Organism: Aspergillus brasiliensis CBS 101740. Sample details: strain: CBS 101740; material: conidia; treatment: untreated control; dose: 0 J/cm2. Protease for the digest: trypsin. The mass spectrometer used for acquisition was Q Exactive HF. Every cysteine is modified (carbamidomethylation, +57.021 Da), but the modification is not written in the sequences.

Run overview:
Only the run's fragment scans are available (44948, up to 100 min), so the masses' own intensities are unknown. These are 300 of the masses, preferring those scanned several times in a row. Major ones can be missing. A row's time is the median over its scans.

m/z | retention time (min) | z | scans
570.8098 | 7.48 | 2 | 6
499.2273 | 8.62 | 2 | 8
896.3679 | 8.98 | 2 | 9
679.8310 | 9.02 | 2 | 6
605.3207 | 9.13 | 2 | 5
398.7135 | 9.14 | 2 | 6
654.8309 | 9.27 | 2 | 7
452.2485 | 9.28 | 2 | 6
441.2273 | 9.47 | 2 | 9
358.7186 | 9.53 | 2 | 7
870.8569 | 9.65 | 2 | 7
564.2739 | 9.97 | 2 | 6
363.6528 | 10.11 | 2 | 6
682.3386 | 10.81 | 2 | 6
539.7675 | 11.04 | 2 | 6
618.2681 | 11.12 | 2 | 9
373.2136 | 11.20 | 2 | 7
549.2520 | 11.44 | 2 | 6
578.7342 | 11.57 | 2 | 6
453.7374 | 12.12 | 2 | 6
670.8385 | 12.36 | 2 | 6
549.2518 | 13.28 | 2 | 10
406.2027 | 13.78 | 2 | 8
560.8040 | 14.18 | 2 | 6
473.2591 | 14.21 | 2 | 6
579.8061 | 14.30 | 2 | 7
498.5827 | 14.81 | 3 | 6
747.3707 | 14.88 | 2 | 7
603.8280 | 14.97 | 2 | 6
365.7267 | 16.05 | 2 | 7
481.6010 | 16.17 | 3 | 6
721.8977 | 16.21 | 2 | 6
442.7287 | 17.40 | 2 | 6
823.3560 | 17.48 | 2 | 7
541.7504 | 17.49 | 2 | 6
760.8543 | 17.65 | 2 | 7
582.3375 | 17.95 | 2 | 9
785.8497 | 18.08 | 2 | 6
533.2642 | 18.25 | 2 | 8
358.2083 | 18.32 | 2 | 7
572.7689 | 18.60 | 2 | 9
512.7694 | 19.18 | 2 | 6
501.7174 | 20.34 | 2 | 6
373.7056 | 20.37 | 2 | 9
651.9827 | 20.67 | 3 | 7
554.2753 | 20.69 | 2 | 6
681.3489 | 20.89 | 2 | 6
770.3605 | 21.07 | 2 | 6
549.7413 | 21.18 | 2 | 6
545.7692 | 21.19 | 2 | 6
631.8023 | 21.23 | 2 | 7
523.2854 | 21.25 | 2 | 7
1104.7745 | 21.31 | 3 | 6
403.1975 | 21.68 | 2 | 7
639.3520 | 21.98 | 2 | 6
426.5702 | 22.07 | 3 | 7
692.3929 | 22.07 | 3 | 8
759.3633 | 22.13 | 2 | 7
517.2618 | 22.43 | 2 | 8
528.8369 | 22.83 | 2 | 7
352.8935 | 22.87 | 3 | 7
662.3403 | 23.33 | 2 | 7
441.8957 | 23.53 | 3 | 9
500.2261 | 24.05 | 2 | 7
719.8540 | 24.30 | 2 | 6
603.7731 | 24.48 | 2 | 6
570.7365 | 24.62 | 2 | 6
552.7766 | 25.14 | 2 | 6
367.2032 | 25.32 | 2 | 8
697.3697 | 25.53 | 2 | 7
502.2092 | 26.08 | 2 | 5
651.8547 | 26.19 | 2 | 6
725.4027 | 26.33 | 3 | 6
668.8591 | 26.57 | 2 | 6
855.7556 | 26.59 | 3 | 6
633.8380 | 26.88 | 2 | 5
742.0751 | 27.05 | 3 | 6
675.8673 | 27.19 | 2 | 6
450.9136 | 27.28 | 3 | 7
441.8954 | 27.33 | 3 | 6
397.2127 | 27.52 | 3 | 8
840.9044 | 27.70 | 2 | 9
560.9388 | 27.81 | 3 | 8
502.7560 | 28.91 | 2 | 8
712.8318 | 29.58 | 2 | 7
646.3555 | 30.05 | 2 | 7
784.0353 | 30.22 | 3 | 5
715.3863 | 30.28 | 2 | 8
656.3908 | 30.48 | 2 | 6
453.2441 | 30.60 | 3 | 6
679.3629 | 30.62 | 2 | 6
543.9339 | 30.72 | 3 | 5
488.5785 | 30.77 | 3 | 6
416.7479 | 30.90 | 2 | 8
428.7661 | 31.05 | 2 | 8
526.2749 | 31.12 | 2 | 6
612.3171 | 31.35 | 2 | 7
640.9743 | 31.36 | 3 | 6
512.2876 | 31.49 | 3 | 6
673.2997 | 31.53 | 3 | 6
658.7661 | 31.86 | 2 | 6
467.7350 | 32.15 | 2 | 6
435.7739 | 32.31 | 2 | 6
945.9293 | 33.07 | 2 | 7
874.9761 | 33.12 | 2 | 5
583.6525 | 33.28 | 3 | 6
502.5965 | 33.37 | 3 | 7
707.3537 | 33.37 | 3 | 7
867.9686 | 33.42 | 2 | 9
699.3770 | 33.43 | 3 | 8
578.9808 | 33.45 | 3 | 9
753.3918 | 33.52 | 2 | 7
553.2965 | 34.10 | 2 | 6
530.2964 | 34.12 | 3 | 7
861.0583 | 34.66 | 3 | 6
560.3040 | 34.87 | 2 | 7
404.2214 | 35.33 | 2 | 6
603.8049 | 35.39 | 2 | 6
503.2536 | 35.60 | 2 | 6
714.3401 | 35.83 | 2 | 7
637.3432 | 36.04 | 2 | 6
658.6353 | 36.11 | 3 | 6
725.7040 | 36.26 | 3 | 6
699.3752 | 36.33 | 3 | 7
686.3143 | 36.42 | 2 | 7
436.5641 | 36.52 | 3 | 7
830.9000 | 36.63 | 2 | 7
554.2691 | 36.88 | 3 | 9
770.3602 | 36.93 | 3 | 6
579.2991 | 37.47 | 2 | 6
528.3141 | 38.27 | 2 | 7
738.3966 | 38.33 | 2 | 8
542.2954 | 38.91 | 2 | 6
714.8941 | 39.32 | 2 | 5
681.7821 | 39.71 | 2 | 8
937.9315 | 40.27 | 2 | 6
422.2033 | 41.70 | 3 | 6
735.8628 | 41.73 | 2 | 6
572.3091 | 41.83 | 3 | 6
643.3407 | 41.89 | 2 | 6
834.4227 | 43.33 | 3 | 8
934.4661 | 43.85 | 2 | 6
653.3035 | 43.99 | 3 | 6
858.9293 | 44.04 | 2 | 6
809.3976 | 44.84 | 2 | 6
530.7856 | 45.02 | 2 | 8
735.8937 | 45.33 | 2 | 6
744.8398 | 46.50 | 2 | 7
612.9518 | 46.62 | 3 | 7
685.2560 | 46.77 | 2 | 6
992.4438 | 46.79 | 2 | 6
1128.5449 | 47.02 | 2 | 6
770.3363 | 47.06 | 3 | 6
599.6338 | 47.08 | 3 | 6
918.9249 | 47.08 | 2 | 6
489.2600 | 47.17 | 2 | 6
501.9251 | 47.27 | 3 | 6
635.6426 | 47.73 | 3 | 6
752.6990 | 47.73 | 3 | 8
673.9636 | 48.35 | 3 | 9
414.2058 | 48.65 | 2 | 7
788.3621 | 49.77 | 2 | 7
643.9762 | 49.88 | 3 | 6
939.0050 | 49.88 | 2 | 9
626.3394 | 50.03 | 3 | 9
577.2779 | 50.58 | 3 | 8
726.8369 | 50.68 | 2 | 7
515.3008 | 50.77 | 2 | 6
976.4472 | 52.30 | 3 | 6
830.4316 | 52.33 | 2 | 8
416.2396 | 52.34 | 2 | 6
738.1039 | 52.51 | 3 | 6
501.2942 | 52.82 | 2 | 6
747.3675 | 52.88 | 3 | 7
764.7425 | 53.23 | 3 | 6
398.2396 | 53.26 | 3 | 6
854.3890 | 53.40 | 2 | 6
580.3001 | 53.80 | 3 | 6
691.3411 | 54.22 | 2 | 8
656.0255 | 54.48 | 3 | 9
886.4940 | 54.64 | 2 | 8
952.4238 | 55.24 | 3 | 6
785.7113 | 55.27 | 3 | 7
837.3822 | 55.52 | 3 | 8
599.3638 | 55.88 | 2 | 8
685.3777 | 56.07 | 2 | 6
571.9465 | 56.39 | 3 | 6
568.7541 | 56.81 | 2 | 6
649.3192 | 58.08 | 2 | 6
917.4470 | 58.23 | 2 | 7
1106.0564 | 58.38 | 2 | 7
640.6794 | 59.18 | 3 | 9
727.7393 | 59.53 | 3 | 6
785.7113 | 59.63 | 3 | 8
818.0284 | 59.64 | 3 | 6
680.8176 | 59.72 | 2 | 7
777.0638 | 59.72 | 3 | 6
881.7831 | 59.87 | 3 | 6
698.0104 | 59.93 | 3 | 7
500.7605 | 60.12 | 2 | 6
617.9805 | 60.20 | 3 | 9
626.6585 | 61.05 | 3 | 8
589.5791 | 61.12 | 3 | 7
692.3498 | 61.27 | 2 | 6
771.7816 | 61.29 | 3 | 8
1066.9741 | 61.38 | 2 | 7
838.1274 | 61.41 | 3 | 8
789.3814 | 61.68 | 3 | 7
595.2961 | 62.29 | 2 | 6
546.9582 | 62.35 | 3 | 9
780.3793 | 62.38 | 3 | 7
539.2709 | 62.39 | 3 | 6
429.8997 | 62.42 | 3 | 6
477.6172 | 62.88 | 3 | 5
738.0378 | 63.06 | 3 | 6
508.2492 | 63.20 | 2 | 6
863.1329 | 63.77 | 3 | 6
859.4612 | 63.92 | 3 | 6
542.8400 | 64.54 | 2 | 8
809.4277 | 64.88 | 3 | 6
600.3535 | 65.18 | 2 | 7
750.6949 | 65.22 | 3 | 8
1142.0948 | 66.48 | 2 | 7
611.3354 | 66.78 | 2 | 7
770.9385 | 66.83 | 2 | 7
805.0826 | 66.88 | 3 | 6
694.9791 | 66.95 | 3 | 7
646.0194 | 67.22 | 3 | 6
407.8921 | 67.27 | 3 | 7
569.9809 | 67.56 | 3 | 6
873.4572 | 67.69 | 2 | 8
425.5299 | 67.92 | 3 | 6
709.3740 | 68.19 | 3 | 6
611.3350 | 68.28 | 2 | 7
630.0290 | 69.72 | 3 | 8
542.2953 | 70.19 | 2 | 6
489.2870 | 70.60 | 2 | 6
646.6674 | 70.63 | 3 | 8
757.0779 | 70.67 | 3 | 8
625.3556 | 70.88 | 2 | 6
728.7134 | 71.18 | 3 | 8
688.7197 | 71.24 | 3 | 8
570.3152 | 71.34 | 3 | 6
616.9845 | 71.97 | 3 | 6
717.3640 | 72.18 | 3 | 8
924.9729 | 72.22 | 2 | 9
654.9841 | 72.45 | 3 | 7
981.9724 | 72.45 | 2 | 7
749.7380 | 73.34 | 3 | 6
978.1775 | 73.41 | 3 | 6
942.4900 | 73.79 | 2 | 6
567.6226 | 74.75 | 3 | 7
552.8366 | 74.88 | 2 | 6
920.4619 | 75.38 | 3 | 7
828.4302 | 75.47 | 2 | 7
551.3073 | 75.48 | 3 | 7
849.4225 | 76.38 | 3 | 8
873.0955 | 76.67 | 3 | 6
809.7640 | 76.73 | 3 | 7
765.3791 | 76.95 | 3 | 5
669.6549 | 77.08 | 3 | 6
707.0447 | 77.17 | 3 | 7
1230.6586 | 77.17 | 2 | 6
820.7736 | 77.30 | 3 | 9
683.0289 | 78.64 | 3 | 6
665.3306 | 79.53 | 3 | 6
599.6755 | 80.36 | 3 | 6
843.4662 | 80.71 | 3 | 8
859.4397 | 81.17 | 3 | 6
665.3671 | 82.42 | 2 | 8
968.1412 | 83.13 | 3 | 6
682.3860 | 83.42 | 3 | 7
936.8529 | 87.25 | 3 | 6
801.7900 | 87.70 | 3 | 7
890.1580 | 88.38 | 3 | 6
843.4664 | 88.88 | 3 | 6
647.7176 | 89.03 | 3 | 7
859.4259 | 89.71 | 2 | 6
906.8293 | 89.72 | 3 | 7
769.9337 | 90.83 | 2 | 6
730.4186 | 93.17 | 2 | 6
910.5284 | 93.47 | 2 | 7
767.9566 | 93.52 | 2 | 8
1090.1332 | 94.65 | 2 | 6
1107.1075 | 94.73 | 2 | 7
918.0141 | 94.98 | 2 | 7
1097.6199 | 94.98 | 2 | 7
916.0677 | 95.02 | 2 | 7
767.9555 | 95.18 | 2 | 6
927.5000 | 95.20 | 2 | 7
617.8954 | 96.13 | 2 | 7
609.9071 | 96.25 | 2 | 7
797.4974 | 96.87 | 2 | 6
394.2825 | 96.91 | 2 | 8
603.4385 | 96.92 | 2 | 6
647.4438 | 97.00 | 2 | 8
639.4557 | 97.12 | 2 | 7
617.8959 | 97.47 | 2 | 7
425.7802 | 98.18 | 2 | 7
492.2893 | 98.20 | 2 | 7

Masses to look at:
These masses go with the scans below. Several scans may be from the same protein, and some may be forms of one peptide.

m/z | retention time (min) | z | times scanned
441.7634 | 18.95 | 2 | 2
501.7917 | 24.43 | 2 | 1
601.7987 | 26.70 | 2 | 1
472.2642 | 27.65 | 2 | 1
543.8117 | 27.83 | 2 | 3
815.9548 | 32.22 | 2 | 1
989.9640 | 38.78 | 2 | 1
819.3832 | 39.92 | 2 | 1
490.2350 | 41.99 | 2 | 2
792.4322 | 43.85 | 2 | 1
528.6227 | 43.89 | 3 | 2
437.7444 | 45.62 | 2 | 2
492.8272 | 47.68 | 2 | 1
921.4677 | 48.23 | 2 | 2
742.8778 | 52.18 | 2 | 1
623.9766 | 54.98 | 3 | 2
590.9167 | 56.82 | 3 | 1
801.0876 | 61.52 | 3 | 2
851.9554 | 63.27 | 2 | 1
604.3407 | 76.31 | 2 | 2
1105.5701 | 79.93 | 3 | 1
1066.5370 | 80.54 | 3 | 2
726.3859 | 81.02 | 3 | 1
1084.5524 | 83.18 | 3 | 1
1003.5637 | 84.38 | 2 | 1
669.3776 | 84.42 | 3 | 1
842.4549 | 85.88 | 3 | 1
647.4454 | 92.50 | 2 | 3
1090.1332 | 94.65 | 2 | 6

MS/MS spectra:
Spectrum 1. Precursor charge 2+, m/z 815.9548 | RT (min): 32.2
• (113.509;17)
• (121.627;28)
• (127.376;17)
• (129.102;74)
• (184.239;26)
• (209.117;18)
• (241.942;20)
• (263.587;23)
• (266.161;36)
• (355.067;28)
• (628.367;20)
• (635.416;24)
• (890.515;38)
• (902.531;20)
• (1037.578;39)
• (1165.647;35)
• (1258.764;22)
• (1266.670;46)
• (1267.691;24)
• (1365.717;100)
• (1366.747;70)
Annotation:
628.367,y6
890.515,y8
1037.578,y9
1165.647,y10
1266.670,y11
266.161,b2
Best hit: HKVTQFYVAPTALR, fairly high

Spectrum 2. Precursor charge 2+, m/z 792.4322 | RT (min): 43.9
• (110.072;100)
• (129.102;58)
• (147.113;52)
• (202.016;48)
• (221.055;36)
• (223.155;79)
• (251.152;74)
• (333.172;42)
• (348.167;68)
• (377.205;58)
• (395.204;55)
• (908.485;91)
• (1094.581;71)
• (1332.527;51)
Annotation:
147.113,y1
377.205,y3
908.485,b8
1094.581,b9
129.102,y1-H2O
Best hit: LRNPEVAQWITEK, fairly high

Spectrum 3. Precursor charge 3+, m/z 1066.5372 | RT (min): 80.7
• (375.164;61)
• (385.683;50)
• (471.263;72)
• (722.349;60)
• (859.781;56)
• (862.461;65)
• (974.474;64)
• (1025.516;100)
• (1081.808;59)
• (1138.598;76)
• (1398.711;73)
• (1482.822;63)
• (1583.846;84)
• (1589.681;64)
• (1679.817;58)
Annotation:
862.461,y9
1025.516,y10
1138.598,y11
375.164,b3
722.349,b6
1589.681,b14
Best hit: YPNYLAPEPVNSEDPLFLLYTSGSTGKPK, low

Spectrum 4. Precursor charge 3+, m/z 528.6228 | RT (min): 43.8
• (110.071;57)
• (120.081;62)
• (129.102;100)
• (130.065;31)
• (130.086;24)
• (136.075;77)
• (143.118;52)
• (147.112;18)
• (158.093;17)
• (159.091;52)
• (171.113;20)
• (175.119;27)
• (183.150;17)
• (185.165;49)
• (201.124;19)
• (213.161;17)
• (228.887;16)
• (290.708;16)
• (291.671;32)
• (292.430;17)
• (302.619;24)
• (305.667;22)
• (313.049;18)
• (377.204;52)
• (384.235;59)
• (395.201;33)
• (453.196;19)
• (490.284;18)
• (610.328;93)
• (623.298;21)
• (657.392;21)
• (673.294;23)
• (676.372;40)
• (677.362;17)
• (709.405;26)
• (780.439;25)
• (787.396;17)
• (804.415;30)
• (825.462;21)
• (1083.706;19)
Annotation:
147.112,y1
377.204,y3
490.284,y4
676.372,y5
804.415,y6
384.235,b3
610.328,b5
305.667,b5^2+
709.405,b6
780.439,b7
129.102,y1-H2O
130.086,y1-NH3
787.396,y6-NH3
159.091,imm W
Best hit: LRNPEVAQWITEK, high

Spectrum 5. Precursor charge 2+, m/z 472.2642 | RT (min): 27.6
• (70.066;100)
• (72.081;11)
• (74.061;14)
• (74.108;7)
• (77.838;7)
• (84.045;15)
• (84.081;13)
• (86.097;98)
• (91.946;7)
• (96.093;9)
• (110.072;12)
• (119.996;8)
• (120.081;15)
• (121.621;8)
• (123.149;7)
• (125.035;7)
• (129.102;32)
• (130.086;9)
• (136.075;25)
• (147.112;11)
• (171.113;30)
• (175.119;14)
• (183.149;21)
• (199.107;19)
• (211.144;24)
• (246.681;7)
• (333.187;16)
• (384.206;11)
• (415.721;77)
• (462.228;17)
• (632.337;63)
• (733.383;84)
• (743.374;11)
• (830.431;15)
Annotation:
175.119,y1
333.187,y3
462.228,y4
632.337,y6
733.383,y7
830.431,y8
415.721,y8^2+
211.144,b2
183.149,a2
171.113,GL internal
199.107,PT internal
70.066,imm P
74.061,imm T
84.045,imm E-H2O
86.097,imm L/I
Best hit: LPTGLETGR, high

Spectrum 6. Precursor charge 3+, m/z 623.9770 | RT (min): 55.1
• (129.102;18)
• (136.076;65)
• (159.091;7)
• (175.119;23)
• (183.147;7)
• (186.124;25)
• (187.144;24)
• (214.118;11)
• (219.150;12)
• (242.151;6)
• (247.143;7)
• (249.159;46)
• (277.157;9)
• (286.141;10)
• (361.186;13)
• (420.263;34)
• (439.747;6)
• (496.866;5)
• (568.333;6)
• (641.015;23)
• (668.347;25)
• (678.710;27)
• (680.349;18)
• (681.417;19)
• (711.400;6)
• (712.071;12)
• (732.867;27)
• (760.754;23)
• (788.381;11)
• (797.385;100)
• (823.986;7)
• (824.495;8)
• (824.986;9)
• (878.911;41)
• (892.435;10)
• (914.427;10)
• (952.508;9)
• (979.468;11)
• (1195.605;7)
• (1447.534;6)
Annotation:
175.119,y1
680.349,y5
892.435,y7
979.468,y8
668.347,y11^2+
732.867,y12^2+
797.385,y13^2+
878.911,y14^2+
277.157,b2
788.381,y13-H2O^2+
249.159,a2
136.076,imm Y
159.091,imm W
Best hit: LYEESIRSPDTFWAR, high

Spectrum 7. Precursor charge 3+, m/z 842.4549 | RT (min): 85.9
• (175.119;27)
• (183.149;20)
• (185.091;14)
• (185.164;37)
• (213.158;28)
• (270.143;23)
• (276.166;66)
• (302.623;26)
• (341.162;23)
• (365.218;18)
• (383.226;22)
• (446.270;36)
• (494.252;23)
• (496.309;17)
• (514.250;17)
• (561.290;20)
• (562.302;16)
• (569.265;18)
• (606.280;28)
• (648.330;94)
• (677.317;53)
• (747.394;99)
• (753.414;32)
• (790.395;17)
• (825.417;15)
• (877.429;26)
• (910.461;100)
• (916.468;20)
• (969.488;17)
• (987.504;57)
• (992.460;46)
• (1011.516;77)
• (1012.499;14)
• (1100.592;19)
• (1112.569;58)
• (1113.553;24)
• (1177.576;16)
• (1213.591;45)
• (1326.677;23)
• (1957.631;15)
Annotation:
175.119,y1
446.270,y4
561.290,y5
648.330,y6
747.394,y7
910.461,y8
1011.516,y9
1112.569,y10
1213.591,y11
1326.677,y12
213.158,b2
185.164,a2
270.143,PAT internal
383.226,LPAT internal
496.309,PATLI internal
Best hit: VLPATLIQEYALTTTYVSDTVAR, high

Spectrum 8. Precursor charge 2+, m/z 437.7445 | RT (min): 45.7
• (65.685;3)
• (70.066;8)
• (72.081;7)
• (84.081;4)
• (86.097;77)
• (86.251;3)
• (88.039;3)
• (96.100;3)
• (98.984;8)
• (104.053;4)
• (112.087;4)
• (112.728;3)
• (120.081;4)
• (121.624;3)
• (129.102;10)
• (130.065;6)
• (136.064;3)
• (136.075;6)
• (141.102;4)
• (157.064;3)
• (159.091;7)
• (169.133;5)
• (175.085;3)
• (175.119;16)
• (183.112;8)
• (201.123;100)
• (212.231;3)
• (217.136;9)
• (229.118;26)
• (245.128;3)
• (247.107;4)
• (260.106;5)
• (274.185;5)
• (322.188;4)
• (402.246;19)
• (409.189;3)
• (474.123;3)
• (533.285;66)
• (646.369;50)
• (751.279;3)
Annotation:
175.119,y1
274.185,y2
402.246,y3
533.285,y4
646.369,y5
229.118,b2
88.039,a1
201.123,a2
260.106,MQ internal
72.081,imm V
86.097,imm L/I
104.053,imm M
112.087,imm R-NH3
Best hit: DLIMQVR, high

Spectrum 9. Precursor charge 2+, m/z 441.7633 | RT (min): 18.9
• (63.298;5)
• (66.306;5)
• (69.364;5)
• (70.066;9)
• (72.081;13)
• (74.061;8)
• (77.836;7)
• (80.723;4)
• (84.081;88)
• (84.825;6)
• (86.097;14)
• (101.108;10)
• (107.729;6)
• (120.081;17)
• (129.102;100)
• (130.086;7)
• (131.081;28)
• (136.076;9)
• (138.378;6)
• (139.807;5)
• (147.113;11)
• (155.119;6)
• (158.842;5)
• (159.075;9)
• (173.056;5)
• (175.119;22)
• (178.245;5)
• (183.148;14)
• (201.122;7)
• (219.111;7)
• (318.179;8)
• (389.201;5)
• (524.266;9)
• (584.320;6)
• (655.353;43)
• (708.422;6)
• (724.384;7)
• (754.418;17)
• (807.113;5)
Annotation:
175.119,y1
584.320,y4
655.353,y5
754.418,y6
708.422,b6
101.108,a1
72.081,imm V
84.081,imm K-NH3
120.081,imm F
136.076,imm Y
Best hit: KVAFVYR, fairly high

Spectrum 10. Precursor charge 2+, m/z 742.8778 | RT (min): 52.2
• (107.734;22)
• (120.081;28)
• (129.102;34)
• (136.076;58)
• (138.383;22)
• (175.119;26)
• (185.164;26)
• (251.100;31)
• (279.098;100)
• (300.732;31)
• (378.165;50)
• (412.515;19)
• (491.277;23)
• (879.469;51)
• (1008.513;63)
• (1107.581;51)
Annotation:
491.277,y5
879.469,y9
1008.513,y10
1107.581,y11
279.098,b2
378.165,b3
129.102,y1-H2O
251.100,a2
136.076,imm Y
Best hit: YDVVESTSLGSLSK, fairly high

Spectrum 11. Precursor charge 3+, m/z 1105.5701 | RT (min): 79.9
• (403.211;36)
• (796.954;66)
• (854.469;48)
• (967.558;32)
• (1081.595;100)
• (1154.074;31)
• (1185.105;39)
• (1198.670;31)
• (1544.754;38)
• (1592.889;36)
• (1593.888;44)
Annotation:
854.469,y8
967.558,y9
1592.889,y15
796.954,y15^2+
1185.105,y23^2+
403.211,TSTL internal
1593.888,y15 M+1
Best hit: ILSGEEDSLGDTSTLSDPSVVDKIIATVHASR selected as M+2, low

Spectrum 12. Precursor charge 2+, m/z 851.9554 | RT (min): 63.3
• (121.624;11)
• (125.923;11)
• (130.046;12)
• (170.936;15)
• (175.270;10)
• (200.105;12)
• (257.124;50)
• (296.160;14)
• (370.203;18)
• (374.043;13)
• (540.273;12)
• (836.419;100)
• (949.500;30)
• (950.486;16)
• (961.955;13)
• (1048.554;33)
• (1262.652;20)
Annotation:
540.273,y4
836.419,y8
949.500,y9
1048.554,y10
1262.652,y12
257.124,b3
370.203,b4
Best hit: GAQLADVVLPGAAYTEK, fairly high

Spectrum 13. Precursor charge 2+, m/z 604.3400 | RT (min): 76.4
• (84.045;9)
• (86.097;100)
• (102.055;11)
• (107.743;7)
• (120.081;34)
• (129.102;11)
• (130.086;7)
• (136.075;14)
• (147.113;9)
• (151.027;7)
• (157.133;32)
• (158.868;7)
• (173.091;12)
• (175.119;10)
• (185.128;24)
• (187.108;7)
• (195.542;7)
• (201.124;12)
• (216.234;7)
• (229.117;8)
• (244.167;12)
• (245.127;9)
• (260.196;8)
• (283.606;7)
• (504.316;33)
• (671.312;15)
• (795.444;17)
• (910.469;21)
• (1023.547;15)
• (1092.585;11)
Annotation:
147.113,y1
260.196,y2
504.316,y4
795.444,y7
910.469,y8
1023.547,y9
185.128,b2
129.102,y1-H2O
130.086,y1-NH3
157.133,a2
201.124,ID-CO internal
229.117,ID internal
245.127,FP internal
86.097,imm L/I
120.081,imm F
Best hit: IAIDSGFPFIK, high

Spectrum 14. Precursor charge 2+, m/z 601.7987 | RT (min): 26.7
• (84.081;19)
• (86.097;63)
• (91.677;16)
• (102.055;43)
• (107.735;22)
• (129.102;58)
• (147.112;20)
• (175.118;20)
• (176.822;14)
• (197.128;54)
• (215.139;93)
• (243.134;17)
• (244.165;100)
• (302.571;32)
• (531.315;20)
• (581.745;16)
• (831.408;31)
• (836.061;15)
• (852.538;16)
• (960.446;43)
Annotation:
147.112,y1
244.165,y2
531.315,y5
831.408,y8
960.446,y9
243.134,b2
129.102,y1-H2O
102.055,a1
215.139,a2
84.081,imm K-NH3
86.097,imm L/I
Best hit: ELEDANSSLPK, high

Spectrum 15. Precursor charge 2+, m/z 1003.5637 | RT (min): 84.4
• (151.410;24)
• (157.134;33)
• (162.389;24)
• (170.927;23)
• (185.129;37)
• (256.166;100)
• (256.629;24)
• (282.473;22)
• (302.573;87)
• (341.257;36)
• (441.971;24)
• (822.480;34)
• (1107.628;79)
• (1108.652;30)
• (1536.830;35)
Annotation:
822.480,y8
1536.830,y15
185.129,b2
256.166,b3
157.134,a2
Best hit: IAAITNDTVATLASLAYAVK, fairly high

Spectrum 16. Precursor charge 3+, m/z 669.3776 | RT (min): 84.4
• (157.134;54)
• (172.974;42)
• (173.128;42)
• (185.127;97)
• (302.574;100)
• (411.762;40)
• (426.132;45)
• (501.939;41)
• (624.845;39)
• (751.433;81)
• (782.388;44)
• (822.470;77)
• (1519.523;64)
Annotation:
751.433,y7
822.470,y8
185.127,b2
157.134,a2
Best hit: IAAITNDTVATLASLAYAVK, low

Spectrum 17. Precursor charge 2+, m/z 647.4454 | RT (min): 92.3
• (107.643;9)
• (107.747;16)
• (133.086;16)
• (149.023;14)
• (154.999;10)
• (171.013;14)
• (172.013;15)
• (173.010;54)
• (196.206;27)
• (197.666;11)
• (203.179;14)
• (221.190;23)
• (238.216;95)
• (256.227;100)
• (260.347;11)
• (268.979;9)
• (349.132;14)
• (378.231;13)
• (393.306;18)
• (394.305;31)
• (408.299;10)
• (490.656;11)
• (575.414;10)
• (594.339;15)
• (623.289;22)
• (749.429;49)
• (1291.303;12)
Annotation: -
Best hit: unidentified

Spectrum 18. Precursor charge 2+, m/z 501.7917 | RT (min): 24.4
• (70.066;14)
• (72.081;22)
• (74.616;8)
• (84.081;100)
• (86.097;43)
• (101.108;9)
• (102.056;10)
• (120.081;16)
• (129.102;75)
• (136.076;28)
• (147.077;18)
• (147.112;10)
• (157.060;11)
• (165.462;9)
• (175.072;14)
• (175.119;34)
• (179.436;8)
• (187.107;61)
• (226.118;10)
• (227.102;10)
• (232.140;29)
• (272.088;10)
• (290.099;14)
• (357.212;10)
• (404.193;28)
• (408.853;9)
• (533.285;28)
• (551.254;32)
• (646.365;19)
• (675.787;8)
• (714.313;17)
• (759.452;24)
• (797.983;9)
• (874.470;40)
Relative to scan 8, the neutral mass is about 128.09 Da heavier. Recurring here: scan 8's y1, y4 and y5. Moved by the same mass: that scan's b2 to 357.212 (b3 here).
Annotation:
175.119,y1
533.285,y4
646.365,y5
759.452,y6
874.470,y7
357.212,b3
226.118,b2-H2O
227.102,b2-NH3
101.108,a1
72.081,imm V
84.081,imm K-NH3
86.097,imm L/I
Best hit: KDLIMQVR, high

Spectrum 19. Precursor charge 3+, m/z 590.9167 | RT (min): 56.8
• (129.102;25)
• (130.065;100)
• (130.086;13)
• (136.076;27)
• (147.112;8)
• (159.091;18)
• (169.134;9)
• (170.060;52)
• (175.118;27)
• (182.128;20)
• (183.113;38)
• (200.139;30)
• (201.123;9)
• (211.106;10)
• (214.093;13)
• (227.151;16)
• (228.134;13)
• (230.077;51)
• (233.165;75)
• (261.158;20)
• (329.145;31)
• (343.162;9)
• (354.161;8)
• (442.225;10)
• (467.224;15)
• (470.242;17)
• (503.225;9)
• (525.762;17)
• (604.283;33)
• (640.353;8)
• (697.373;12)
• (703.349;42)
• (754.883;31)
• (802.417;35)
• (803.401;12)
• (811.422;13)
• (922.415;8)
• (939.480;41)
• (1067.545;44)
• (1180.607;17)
Annotation: -
Best hit: none found
Several fragments fit a peptide of similar m/z: FLDNVIQHVVHYER [z=3] - y1 175.118, b2 261.158, y3 467.224, y4 604.283, y5 703.349, y6 802.417, y7 939.480, y8 1067.545

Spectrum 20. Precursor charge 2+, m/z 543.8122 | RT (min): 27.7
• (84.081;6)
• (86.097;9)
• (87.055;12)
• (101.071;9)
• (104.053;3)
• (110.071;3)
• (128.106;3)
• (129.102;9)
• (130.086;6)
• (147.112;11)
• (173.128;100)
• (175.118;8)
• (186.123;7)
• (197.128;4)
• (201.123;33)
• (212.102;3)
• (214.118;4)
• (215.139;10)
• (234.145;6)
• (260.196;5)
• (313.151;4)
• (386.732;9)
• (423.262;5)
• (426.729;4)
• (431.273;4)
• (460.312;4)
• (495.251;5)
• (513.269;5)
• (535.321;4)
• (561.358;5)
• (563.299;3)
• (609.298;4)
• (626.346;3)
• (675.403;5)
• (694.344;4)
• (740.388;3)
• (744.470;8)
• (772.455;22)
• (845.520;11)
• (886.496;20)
Annotation:
147.112,y1
260.196,y2
460.312,y4
561.358,y5
675.403,y6
772.455,y7
386.732,y7^2+
886.496,y8
201.123,b2
129.102,y1-H2O
130.086,y1-NH3
609.298,b6-H2O
173.128,a2
186.123,VN-CO internal
212.102,NP internal
214.118,VN internal
313.151,PNT internal
513.269,PNTSL internal
626.346,PNTSLI internal
84.081,imm K-NH3
86.097,imm L/I
87.055,imm N
Best hit: TVNPNTSLIK, high

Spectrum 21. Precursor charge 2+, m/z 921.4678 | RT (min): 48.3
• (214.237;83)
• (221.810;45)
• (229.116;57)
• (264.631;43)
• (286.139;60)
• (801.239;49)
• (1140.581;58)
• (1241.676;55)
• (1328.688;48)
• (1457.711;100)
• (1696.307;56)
Annotation:
1241.676,y11
1328.688,y12
1457.711,y13
229.116,b2
286.139,b3
Best hit: IDGVESTEAANFYLGKK, fairly high

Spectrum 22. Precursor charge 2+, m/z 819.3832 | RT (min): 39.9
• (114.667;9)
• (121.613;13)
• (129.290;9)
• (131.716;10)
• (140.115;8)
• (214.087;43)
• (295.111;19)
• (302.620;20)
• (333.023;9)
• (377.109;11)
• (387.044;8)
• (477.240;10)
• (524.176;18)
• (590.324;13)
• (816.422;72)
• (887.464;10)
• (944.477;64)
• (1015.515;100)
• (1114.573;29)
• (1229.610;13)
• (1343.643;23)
Annotation:
477.240,y5
590.324,y6
816.422,y8
887.464,y9
944.477,y10
1015.515,y11
1114.573,y12
1229.610,y13
1343.643,y14
295.111,b2
524.176,b4
377.109,M[Oxidation]ND internal
Best hit: FM[Oxidation]NDVAGAPELGTSGR, high

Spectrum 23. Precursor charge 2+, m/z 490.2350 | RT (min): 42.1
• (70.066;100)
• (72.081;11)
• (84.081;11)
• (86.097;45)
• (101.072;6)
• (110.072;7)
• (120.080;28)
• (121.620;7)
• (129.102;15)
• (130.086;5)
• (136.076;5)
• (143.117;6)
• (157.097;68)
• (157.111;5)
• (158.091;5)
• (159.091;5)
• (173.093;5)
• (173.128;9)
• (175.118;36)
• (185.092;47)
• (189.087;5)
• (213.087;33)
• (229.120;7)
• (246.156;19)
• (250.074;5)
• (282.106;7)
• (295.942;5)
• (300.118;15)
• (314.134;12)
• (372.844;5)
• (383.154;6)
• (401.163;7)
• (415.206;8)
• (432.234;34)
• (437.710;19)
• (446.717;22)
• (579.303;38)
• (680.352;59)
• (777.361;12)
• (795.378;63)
Annotation:
175.118,y1
246.156,y2
432.234,y3
579.303,y4
680.352,y5
795.378,y6
446.717,y7^2+
185.092,b2
300.118,b3
401.163,b4
158.091,y1-NH3
415.206,y3-NH3
777.361,y6-H2O
437.710,y7-H2O^2+
282.106,b3-H2O
383.154,b4-H2O
157.097,a2
213.087,PD internal
314.134,PDT internal
70.066,imm P
120.080,imm F
159.091,imm W
Best hit: SPDTFWAR, high

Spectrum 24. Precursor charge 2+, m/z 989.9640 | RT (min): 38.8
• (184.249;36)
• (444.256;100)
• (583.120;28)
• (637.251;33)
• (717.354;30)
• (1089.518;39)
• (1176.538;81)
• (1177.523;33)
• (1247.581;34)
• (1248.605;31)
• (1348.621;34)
Annotation:
444.256,y4
1089.518,y11
1176.538,y12
1247.581,y13
1348.621,y14
Best hit: VDLSSETASGGSVETDPTAR, fairly high

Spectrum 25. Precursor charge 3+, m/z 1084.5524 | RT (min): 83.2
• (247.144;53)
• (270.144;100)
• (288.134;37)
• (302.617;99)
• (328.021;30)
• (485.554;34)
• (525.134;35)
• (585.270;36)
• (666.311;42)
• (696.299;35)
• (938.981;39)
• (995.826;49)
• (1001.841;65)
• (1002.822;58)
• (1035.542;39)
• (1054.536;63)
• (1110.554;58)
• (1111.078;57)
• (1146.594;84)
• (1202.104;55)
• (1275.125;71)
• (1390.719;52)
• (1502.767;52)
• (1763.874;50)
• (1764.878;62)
Annotation:
666.311,y5
1035.542,y8
1390.719,y11
1764.878,y15
1054.536,y18^2+
1111.078,y19^2+
1146.594,y20^2+
1275.125,y22^2+
1502.767,y26^2+
247.144,b2
1202.104,y21-NH3^2+
270.144,PAT internal
288.134,TW internal
585.270,PATWE internal
Best hit: FVPATWEQALTEISSAQ[Deamidated]QNLQLKENEFK selected as M+1, very low; alternatively FVPATWEQALTEISSAQQNLQLKENEFK selected as M+2, very low; alternatively FVPATWEQ[Deamidated]ALTEISSAQQNLQLKENEFK selected as M+1, very low; alternatively FVPATWEQALTEISSAQQN[Deamidated]LQLKENEFK selected as M+1, very low
The 1 Da shift has two readings: isotope or deamidation.

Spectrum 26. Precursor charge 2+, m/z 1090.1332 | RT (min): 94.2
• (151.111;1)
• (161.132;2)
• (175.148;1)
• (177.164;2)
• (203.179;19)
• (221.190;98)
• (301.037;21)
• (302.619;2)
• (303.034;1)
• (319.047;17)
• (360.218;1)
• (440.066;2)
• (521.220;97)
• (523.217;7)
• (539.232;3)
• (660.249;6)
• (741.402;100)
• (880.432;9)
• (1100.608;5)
Annotation: -
Best hit: unassigned

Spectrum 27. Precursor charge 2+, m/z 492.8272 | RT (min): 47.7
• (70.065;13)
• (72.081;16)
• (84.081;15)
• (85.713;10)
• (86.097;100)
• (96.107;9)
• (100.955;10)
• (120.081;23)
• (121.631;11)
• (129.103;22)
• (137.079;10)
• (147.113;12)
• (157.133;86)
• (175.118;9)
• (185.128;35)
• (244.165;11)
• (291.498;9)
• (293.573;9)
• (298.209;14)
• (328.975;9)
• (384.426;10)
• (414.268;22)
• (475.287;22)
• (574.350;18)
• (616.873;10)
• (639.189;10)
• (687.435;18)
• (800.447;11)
Annotation:
147.113,y1
475.287,y5
574.350,y6
687.435,y7
185.128,b2
298.209,b3
129.103,y1-H2O
157.133,a2
72.081,imm V
84.081,imm K-NH3
86.097,imm L/I
Best hit: AIILVVSAAK, high

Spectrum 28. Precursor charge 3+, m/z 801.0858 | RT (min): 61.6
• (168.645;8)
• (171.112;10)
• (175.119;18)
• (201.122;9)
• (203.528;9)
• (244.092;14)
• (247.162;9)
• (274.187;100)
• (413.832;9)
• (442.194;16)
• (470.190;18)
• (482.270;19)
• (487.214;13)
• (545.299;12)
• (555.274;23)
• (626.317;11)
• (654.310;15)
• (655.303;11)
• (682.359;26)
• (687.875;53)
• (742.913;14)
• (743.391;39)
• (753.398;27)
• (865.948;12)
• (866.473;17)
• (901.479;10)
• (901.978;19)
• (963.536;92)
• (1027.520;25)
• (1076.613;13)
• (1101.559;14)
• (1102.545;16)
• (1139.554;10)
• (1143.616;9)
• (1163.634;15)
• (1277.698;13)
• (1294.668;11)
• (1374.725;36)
Annotation:
175.119,y1
274.187,y2
545.299,y5
682.359,y6
753.398,y7
866.473,y8
963.536,y9
482.270,y9^2+
1076.613,y10
1163.634,y11
1277.698,y13
1374.725,y14
687.875,y14^2+
865.948,y17^2+
901.479,y18^2+
171.112,b2
487.214,b5
1027.520,b10
742.913,y15-H2O^2+
743.391,y15-NH3^2+
470.190,b5-NH3
654.310,b7-NH3
201.122,SL internal
244.092,DQ internal
901.978,y18^2+ M+1
Best hit: LGSDNLALDQPGGSLPIAHGVDVR, high

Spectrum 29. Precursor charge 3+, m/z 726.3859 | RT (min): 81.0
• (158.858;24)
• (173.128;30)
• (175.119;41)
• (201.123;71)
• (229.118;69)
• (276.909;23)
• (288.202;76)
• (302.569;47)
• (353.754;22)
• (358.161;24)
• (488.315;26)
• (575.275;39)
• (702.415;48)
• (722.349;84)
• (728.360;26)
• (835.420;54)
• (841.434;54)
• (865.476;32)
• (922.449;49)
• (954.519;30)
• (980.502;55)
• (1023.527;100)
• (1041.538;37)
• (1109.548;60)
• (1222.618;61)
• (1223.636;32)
Annotation:
175.119,y1
288.202,y2
575.275,y5
722.349,y6
835.420,y7
922.449,y8
1023.527,y9
1223.636,y11
728.360,b8
841.434,b9
954.519,b10
1041.538,b11
173.128,LS-CO internal
201.123,LS internal
229.118,DL internal
Best hit: AGGTKPSELLSITSLFGDDLR, high

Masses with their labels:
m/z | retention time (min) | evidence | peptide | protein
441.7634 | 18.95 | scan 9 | KVAFVYR | Ribosomal protein L35Ae (A0A1L9UVP2)
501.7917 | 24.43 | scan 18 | KDLIMQVR | Acetyl-coenzyme A synthetase (A0A1L9UH34)
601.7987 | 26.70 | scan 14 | ELEDANSSLPK | Diphosphomevalonate decarboxylase (A0A1L9UI63)
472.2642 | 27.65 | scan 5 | LPTGLETGR | Phosphotransferase (A0A1L9U595)
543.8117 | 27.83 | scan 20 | TVNPNTSLIK | Ribosomal protein L35Ae (A0A1L9UVP2)
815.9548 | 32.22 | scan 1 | HKVTQFYVAPTALR | Acetyl-coenzyme A synthetase (A0A1L9UH34)
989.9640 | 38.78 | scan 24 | VDLSSETASGGSVETDPTAR | Vesicular-fusion protein SEC18 (A0A1L9UWL6)
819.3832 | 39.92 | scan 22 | FM[Oxidation]NDVAGAPELGTSGR | NADH-ubiquinone oxidoreductase 78 kDa subunit, mitochondrial (A0A1L9UC52)
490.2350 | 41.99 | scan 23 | SPDTFWAR | Acetyl-coenzyme A synthetase (A0A1L9UH34)
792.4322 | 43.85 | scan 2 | LRNPEVAQWITEK | Mannitol 2-dehydrogenase (A0A1L9UFL0)
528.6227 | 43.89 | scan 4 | LRNPEVAQWITEK | Mannitol 2-dehydrogenase (A0A1L9UFL0)
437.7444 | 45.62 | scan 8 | DLIMQVR | Acetyl-coenzyme A synthetase (A0A1L9UH34)
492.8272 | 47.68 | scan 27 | AIILVVSAAK | Diphosphomevalonate decarboxylase (A0A1L9UI63)
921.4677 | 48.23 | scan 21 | IDGVESTEAANFYLGKK | Ribosomal protein L35Ae (A0A1L9UVP2)
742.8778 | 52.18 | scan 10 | YDVVESTSLGSLSK | NADH-ubiquinone oxidoreductase 78 kDa subunit, mitochondrial (A0A1L9UC52)
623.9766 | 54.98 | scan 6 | LYEESIRSPDTFWAR | Acetyl-coenzyme A synthetase (A0A1L9UH34)
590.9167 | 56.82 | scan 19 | no label | -
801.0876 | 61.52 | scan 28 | LGSDNLALDQPGGSLPIAHGVDVR | NADH-ubiquinone oxidoreductase 78 kDa subunit, mitochondrial (A0A1L9UC52)
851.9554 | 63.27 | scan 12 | GAQLADVVLPGAAYTEK | NADH-ubiquinone oxidoreductase 78 kDa subunit, mitochondrial (A0A1L9UC52)
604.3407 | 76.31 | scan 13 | IAIDSGFPFIK | Vesicular-fusion protein SEC18 (A0A1L9UWL6)
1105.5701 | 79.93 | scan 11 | ILSGEEDSLGDTSTLSDPSVVDKIIATVHASR selected as M+2 (uncertain) | Acetyl-coenzyme A synthetase (A0A1L9UH34), if the peptide is right
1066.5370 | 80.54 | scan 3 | YPNYLAPEPVNSEDPLFLLYTSGSTGKPK (uncertain) | Acetyl-coenzyme A synthetase (A0A1L9UH34), if the peptide is right
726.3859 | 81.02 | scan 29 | AGGTKPSELLSITSLFGDDLR | Mannitol 2-dehydrogenase (A0A1L9UFL0)
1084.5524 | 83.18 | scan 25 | FVPATWEQALTEISSAQ[Deamidated]QNLQLKENEFK selected as M+1 (uncertain) | NADH-ubiquinone oxidoreductase 78 kDa subunit, mitochondrial (A0A1L9UC52)
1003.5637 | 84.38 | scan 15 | IAAITNDTVATLASLAYAVK | Phosphotransferase (A0A1L9U595)
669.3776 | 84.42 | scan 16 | IAAITNDTVATLASLAYAVK (uncertain) | Phosphotransferase (A0A1L9U595), if the peptide is right
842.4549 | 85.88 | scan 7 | VLPATLIQEYALTTTYVSDTVAR | Phosphotransferase (A0A1L9U595)
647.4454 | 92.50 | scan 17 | no label | -
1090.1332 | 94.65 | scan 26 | no label | -

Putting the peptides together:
- Scans 1, 6, 8, 18 and 23: 5 peptides of Acetyl-coenzyme A synthetase (ASPBRDRAFT_43884, A0A1L9UH34). These scans cover residues 48-62, 367-380 and 596-603 of its 670 residues. Scans 3 and 11 may belong here too.
- Scans 2, 4 and 29: 2 peptides of Mannitol 2-dehydrogenase (ASPBRDRAFT_197155, A0A1L9UFL0). These scans cover residues 218-230 and 452-472 of its 502 residues.
- Scans 5, 7 and 15: 3 peptides of Phosphotransferase (ASPBRDRAFT_136807, A0A1L9U595). These scans cover residues 93-101, 271-290 and 407-429 of its 624 residues. Scan 16 may belong here too.
- Scans 9, 20 and 21: 3 peptides of Ribosomal protein L35Ae (ASPBRDRAFT_26215, A0A1L9UVP2). These scans cover residues 24-56 of its 109 residues.
- Scans 10, 12, 22, 25 and 28: 5 peptides of NADH-ubiquinone oxidoreductase 78 kDa subunit, mitochondrial (ASPBRDRAFT_131030, A0A1L9UC52). These scans cover residues 189-204, 317-344, 366-389, 578-594 and 658-671 of its 737 residues.
- Scans 13 and 24: 2 peptides of Vesicular-fusion protein SEC18 (ASPBRDRAFT_51665, A0A1L9UWL6). These scans cover residues 228-247 and 627-637 of its 817 residues.
- Scans 14 and 27: 2 peptides of Diphosphomevalonate decarboxylase (ASPBRDRAFT_126926, A0A1L9UI63). These scans cover residues 96-106 and 202-211 of its 404 residues.